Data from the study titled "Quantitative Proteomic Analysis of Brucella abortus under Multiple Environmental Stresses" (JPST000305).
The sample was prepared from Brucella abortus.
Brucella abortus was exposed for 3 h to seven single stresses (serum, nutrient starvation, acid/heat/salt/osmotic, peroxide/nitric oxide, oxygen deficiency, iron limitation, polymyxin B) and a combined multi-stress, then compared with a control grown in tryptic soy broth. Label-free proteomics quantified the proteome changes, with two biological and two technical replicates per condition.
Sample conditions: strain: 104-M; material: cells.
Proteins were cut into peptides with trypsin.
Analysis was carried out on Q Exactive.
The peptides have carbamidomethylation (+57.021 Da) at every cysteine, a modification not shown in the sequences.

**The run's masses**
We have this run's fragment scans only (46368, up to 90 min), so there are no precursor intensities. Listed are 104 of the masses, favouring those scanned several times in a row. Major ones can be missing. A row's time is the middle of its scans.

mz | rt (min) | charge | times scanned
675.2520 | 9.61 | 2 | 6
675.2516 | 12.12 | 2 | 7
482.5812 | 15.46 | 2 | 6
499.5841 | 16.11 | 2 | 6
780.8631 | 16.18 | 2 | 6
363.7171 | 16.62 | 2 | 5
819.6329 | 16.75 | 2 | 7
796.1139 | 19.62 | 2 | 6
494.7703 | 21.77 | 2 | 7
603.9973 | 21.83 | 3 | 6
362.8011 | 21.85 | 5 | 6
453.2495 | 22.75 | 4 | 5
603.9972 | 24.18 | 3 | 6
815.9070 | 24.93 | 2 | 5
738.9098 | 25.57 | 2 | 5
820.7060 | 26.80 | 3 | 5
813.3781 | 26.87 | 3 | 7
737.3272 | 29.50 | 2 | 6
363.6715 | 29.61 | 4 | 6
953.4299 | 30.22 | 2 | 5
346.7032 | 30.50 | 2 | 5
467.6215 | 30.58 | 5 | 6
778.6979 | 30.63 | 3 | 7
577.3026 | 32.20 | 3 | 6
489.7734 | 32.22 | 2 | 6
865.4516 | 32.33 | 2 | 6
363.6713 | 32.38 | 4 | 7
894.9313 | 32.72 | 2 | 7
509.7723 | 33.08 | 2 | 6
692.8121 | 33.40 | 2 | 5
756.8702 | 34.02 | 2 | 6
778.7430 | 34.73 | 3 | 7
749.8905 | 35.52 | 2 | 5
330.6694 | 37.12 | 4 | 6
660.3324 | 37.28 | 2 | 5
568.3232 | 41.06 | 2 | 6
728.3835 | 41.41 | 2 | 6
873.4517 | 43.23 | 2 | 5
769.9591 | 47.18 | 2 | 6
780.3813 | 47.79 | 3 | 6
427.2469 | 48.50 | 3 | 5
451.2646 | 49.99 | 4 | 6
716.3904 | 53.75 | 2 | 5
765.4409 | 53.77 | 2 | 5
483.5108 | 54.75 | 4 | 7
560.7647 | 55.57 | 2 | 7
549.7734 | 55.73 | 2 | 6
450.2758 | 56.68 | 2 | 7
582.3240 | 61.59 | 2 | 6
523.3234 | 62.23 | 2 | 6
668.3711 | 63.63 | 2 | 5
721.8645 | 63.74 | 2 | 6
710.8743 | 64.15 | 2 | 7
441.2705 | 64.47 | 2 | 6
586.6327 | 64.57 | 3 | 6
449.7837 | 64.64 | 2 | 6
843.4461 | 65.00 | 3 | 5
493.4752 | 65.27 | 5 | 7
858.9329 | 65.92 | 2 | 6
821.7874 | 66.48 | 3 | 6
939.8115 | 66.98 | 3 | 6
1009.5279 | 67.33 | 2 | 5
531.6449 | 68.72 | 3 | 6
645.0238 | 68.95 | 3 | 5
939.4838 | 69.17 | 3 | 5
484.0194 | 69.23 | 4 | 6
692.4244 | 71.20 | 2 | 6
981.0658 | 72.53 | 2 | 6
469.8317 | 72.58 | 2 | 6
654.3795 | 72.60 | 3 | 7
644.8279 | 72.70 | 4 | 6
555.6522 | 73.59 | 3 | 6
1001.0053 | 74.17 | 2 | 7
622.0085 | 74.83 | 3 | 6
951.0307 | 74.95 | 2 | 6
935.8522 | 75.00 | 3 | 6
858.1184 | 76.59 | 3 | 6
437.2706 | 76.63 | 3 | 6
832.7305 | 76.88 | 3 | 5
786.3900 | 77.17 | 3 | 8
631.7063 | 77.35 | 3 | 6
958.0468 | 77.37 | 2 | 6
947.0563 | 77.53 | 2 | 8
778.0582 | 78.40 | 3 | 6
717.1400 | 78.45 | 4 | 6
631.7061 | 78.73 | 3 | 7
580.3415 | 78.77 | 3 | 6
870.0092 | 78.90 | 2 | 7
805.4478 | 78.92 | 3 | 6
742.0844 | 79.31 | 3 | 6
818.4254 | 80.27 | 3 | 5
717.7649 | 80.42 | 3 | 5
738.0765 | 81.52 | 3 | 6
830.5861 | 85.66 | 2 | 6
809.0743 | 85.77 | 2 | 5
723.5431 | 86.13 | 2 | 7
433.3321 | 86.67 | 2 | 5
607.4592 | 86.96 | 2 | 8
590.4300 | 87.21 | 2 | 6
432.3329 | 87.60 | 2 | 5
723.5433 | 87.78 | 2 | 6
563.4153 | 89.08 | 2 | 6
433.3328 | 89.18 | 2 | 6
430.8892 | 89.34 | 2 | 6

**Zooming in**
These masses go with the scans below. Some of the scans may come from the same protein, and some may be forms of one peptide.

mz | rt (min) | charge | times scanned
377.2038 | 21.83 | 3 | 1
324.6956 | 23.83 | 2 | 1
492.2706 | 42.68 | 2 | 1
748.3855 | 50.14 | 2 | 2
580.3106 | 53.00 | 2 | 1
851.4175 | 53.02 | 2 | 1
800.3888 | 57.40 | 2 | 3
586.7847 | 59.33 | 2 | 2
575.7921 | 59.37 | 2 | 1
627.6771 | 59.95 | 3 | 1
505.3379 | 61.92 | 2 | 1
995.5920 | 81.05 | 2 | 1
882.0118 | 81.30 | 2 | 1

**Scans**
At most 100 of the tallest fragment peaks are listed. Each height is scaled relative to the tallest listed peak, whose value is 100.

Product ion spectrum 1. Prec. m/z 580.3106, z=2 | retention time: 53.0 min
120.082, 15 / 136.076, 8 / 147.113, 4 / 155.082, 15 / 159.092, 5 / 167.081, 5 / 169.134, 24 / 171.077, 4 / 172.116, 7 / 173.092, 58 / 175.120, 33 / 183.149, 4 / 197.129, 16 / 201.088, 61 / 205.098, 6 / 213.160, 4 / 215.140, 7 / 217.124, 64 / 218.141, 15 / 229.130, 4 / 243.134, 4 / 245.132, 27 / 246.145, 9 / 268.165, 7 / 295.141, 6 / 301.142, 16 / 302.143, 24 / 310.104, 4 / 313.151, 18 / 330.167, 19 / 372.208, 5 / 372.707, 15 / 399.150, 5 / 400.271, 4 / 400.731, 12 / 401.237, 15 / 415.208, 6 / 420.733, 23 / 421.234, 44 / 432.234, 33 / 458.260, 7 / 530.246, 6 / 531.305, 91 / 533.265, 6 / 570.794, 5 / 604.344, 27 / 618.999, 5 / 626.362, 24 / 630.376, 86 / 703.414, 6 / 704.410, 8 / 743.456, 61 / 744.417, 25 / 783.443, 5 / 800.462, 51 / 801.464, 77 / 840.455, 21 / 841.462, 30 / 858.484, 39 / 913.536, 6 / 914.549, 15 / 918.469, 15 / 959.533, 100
Peak assignments:
175.120: y1
432.234: y3
531.305: y4
630.376: y5
743.456: y6
858.484: y7
959.533: y8
201.088: b2
530.246: b5
229.130: y2-NH3
415.208: y3-NH3
841.462: y7-NH3
421.234: y7-NH3^2+
399.150: b4-H2O
173.092: a2
213.160: int LV
330.167: int TDL
159.092: imm W
Likeliest peptide: AETDLVVWAR (prob. 99%)

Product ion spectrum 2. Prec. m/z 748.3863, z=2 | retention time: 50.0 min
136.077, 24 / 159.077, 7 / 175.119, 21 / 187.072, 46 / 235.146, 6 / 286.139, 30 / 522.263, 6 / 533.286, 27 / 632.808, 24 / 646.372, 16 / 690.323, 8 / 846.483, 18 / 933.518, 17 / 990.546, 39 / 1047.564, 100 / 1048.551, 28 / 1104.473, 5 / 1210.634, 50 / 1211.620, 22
Peak assignments:
175.119: y1
533.286: y5
646.372: y6
846.483: y8
933.518: y9
990.546: y10
1047.564: y11
1210.634: y12
187.072: b2
286.139: b3
159.077: a2
136.077: imm Y
Likeliest peptide: GEVYGGSVTIGMAVR (prob. 99%)

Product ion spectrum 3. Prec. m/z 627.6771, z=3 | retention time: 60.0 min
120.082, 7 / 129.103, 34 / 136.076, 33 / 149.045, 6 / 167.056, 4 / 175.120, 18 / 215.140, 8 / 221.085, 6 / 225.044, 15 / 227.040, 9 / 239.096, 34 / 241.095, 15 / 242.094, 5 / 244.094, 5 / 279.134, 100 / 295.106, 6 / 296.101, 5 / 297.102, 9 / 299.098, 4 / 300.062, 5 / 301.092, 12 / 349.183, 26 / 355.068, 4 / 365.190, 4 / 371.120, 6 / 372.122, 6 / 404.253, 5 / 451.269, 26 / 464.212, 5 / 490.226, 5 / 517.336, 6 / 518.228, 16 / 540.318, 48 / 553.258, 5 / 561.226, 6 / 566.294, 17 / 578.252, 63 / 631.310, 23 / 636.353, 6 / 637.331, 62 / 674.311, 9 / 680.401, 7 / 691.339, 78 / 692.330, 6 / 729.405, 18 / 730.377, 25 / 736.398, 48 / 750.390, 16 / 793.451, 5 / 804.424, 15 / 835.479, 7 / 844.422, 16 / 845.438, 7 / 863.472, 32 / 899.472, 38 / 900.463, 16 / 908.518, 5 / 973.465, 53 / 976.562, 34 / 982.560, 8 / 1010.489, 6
Peak assignments:
175.120: y1
451.269: y3
566.294: y4
637.331: y5
736.398: y6
899.472: y7
982.560: b9
1010.489: y8-NH3
845.438: b15-NH3^2+
215.140: a2
136.076: imm Y
Likeliest peptide: LEKPLTTAQYVADYLR (prob. 90%)

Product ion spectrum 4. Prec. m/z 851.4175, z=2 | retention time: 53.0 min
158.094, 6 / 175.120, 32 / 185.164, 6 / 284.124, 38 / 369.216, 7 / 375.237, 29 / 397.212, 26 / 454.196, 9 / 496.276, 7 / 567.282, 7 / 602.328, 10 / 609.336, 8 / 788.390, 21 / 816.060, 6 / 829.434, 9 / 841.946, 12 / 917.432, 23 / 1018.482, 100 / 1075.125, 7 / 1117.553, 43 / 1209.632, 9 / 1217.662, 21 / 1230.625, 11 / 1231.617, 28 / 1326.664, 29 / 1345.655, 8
Peak assignments:
175.120: y1
602.328: y5
788.390: y7
917.432: y8
1018.482: y9
1117.553: y10
1230.625: y11
1345.655: y12
158.094: y1-NH3
454.196: b5-H2O
567.282: b6-H2O
284.124: int PAD
397.212: int PADL
496.276: int PADLV
Likeliest peptide: TSPADLVTEADINAER (prob. 99%)

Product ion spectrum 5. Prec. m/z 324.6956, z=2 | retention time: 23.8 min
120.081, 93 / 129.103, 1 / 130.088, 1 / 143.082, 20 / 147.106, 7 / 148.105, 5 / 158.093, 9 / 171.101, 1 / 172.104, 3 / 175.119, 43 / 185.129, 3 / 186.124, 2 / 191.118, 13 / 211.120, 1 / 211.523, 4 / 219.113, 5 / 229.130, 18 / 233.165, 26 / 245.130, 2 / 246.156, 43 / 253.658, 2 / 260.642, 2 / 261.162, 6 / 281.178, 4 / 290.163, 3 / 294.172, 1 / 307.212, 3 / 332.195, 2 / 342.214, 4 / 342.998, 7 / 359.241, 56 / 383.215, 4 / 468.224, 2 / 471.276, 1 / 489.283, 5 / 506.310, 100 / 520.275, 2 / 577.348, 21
Peak assignments: nothing assigned
Likeliest peptide: unidentified

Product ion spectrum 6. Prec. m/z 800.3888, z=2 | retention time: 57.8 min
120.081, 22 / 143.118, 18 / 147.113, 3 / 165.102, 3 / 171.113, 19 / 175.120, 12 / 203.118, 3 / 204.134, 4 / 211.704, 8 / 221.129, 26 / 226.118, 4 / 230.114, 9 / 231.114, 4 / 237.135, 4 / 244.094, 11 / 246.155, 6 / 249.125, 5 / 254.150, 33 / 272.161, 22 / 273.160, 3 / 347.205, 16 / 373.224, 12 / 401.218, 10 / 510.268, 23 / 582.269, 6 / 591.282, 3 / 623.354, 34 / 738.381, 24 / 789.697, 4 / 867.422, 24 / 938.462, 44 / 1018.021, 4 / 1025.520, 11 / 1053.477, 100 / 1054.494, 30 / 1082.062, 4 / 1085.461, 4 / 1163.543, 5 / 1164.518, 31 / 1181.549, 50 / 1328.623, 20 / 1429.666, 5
Peak assignments:
175.120: y1
246.155: y2
347.205: y3
510.268: y4
623.354: y5
738.381: y6
867.422: y7
938.462: y8
1181.549: y10
591.282: y10^2+
1328.623: y11
1429.666: y12
171.113: b2
272.161: b3
1163.543: y10-H2O
1164.518: y10-NH3
582.269: y10-H2O^2+
254.150: b3-H2O
401.218: b4-H2O
143.118: a2
221.129: int TF-CO
231.114: int TF-H2O
244.094: int QD
249.125: int TF
120.081: imm F
Likeliest peptide: GLTFQDAEDIYTAR (prob. 99%)

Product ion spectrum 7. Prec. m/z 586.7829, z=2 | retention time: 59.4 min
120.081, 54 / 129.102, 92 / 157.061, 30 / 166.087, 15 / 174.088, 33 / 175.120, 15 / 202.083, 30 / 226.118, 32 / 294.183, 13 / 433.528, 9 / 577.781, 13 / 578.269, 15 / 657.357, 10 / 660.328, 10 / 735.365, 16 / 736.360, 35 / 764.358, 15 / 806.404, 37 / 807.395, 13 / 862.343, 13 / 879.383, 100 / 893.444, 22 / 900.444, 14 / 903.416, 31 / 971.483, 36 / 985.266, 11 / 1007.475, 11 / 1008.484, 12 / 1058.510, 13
Peak assignments:
166.087: y1
294.183: y2
657.357: y5
900.444: y7
971.483: y8
1058.510: y9
202.083: b2
879.383: b8
1007.475: b9
174.088: a2
577.781: precursor-H2O^2+
578.269: precursor-NH3^2+
120.081: imm F
1008.484: b9 M+1
Likeliest peptide: NSAQDLLDKF plus a sodium ion in place of a proton (+21.982 Da), site not determined (prob. 90%)

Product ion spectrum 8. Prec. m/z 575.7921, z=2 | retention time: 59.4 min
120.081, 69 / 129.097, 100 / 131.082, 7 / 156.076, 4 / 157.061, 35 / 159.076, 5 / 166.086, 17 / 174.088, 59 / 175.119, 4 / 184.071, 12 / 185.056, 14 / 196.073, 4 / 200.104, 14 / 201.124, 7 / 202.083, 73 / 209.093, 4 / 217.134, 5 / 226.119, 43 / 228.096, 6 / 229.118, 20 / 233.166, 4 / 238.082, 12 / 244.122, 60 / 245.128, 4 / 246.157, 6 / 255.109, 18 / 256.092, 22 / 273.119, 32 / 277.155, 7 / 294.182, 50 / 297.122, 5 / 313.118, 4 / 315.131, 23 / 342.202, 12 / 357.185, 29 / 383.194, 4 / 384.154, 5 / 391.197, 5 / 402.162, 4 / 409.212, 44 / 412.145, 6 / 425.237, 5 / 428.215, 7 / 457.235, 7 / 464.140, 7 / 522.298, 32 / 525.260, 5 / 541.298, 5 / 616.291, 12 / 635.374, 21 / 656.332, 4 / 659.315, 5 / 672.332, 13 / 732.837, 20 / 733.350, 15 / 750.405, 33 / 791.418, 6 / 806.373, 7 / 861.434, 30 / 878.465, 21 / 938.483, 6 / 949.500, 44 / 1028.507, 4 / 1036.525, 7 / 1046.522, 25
Relative to scan 7, this peptide measures about 21.98 Da lighter. Shared peaks include that scan's b2, y1 and y2. Moved by the same mass: that scan's y5 to 635.374, y7 to 878.465, y8 to 949.500, y9 to 1036.525.
Peak assignments:
166.086: y1
294.182: y2
409.212: y3
522.298: y4
635.374: y5
750.405: y6
878.465: y7
949.500: y8
1036.525: y9
202.083: b2
273.119: b3
277.155: y2-NH3
391.197: y3-H2O
861.434: y7-NH3
184.071: b2-H2O
185.056: b2-NH3
255.109: b3-H2O
256.092: b3-NH3
384.154: b4-NH3
174.088: a2
245.128: a3
131.082: int SA-CO
159.076: int SA
200.104: int AQ
201.124: int DL-CO
229.118: int DL
315.131: int AQD
342.202: int DLL
402.162: int SAQD
428.215: int AQDL
120.081: imm F
Likeliest peptide: NSAQDLLDKF (prob. 99%)

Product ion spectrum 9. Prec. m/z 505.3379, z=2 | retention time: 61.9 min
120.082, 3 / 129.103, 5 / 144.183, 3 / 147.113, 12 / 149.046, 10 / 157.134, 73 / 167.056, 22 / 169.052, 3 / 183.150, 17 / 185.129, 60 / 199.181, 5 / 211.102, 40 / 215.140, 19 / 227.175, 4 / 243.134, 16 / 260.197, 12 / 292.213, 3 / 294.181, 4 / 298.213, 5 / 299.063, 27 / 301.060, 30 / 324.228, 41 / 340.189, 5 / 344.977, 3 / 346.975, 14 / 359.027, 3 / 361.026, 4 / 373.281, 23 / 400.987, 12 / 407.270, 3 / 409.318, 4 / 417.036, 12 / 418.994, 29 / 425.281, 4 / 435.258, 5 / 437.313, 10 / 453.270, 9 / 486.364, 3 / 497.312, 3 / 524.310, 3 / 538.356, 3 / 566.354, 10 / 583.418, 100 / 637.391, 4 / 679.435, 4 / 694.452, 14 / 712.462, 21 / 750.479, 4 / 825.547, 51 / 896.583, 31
Peak assignments:
147.113: y1
260.197: y2
373.281: y3
486.364: y4
583.418: y5
292.213: y5^2+
712.462: y6
825.547: y7
896.583: y8
185.129: b2
298.213: b3
524.310: b5
637.391: b6
750.479: b7
129.103: y1-H2O
694.452: y6-H2O
157.134: a2
199.181: int IL-CO
215.140: int LE-CO
227.175: int IL
243.134: int LE
324.228: int PIL
340.189: int LEP
437.313: int PILL
453.270: int LEPI
Likeliest peptide: LALEPILLK (prob. 99%)

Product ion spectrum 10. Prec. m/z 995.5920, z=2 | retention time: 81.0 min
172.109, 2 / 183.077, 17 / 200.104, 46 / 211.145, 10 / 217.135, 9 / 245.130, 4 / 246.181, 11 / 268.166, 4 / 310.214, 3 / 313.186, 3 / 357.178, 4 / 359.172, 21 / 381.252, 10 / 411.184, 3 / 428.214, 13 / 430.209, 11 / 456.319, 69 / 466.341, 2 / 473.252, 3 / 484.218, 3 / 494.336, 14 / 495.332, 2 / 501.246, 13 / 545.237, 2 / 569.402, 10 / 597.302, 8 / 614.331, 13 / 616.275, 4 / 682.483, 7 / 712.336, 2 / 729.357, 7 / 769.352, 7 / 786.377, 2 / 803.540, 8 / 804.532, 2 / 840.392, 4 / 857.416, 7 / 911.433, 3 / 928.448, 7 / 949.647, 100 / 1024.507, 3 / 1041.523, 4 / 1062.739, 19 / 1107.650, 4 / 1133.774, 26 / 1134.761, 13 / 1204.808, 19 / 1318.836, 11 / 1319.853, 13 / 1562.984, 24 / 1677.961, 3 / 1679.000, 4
Peak assignments:
246.181: y2
456.319: y4
569.402: y5
682.483: y6
949.647: y9
1062.739: y10
1133.774: y11
1204.808: y12
1318.836: y13
1562.984: y15
1677.961: y16
200.104: b2
313.186: b3
428.214: b4
786.377: b7
857.416: b8
928.448: b9
1041.523: b10
183.077: b2-NH3
411.184: b4-NH3
769.352: b7-NH3
840.392: b8-NH3
911.433: b9-NH3
1024.507: b10-NH3
172.109: a2
211.145: int LP
217.135: int PF-CO
245.130: int PF
268.166: int LPG
310.214: int PLV
357.178: int QLD
359.172: int PFN
381.252: int LPGL
430.209: int PFNA
494.336: int PGLLL
501.246: int PFNAA
614.331: int PFNAAL
Likeliest peptide: AQLDPFNAALPGLLLPLVK (prob. 99%)

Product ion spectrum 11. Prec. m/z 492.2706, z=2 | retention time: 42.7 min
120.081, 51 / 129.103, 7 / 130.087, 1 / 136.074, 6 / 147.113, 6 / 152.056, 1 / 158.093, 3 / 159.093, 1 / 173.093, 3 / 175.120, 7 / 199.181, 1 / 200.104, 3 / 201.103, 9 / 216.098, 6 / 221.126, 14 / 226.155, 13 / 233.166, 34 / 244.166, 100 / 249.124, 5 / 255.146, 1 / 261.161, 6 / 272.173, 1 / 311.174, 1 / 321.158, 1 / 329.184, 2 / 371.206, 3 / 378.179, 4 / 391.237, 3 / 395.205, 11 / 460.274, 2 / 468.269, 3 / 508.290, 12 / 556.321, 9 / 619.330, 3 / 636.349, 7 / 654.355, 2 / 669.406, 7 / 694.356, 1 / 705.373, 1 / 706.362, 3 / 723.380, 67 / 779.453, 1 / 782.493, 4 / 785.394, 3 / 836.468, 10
Peak assignments:
175.120: y1
395.205: y3
508.290: y4
636.349: y5
723.380: y6
836.468: y7
261.161: b2
158.093: y1-NH3
321.158: y2-NH3
378.179: y3-NH3
705.373: y6-H2O
233.166: a2
216.098: int SQ
311.174: int LSQ-H2O
329.184: int LSQ
120.081: imm F
136.074: imm Y
Likeliest peptide: FLSQIGYR (prob. 99%)

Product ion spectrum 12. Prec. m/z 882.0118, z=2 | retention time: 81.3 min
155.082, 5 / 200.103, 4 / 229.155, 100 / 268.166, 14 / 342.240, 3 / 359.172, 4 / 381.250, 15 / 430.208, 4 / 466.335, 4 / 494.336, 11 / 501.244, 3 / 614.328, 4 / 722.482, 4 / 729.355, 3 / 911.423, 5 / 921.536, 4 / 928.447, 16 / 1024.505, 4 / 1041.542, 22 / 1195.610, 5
Relative to scan 10, this peptide measures about 227.16 Da lighter. Shared peaks include scan 10's b2, b9 and b10. Moved by the same mass: scan 10's y4 to 229.155 (y2 here), y5 to 342.240 (y3 here), y9 to 722.482 (y7 here).
Peak assignments:
229.155: y2
342.240: y3
722.482: y7
200.103: b2
928.447: b9
1041.542: b10
1195.610: b12
911.423: b9-NH3
1024.505: b10-NH3
155.082: int PG
268.166: int LPG
359.172: int PFN
381.250: int LPGL
430.208: int PFNA
494.336: int PGLLL
501.244: int PFNAA
614.328: int PFNAAL
Likeliest peptide: AQLDPFNAALPGLLLPL (prob. 90%)

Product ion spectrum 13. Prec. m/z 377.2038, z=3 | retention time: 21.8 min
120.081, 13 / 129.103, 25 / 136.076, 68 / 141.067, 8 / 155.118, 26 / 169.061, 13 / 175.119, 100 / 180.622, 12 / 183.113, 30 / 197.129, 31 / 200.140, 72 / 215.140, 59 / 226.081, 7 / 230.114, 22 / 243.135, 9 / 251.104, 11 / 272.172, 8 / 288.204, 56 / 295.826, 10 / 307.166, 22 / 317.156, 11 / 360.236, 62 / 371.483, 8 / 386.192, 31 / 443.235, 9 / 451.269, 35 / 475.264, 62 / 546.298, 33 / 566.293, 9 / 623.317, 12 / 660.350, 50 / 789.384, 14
Peak assignments: nothing assigned
Likeliest peptide: unknown

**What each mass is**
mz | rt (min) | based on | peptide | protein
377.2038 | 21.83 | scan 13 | unknown | -
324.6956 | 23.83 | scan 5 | unknown | -
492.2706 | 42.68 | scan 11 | FLSQIGYR | Inositol monophosphatase family protein (Q57DS3)
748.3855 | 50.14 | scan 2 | GEVYGGSVTIGMAVR | Uncharacterized protein (Q57E21)
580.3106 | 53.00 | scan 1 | AETDLVVWAR | Transcriptional regulator, GntR family (Q57AU0)
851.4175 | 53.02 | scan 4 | TSPADLVTEADINAER | Inositol monophosphatase family protein (Q57DS3)
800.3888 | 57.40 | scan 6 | GLTFQDAEDIYTAR | Transcriptional regulator, GntR family (Q57AU0)
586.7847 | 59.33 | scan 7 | NSAQDLLDKF + a sodium ion in place of a proton (+21.982 Da) (site open) | Uncharacterized protein (Q57E21)
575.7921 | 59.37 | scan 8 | NSAQDLLDKF | Uncharacterized protein (Q57E21)
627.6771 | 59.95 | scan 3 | LEKPLTTAQYVADYLR | Transcriptional regulator, GntR family (Q57AU0)
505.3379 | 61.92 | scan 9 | LALEPILLK | Transcriptional regulator, GntR family (Q57AU0)
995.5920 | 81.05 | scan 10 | AQLDPFNAALPGLLLPLVK | Uncharacterized protein (Q57E21)
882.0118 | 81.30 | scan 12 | AQLDPFNAALPGLLLPL | Uncharacterized protein (Q57E21)

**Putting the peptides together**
- Scans 1, 3, 6 and 9: 4 peptides of Transcriptional regulator, GntR family (BruAb1_1937, Q57AU0). These scans cover residues 11-26, 81-103 and 126-135 of its 227 residues.
- Scans 2, 7, 8, 10 and 12: 4 peptides of Uncharacterized protein (BruAb1_0739, Q57E21). These scans cover residues 121-135, 162-180 and 187-196 of its 196 residues.
- Scans 4 and 11: 2 peptides of Inositol monophosphatase family protein (BruAb1_0845, Q57DS3). These scans cover residues 39-54 and 191-198 of its 275 residues.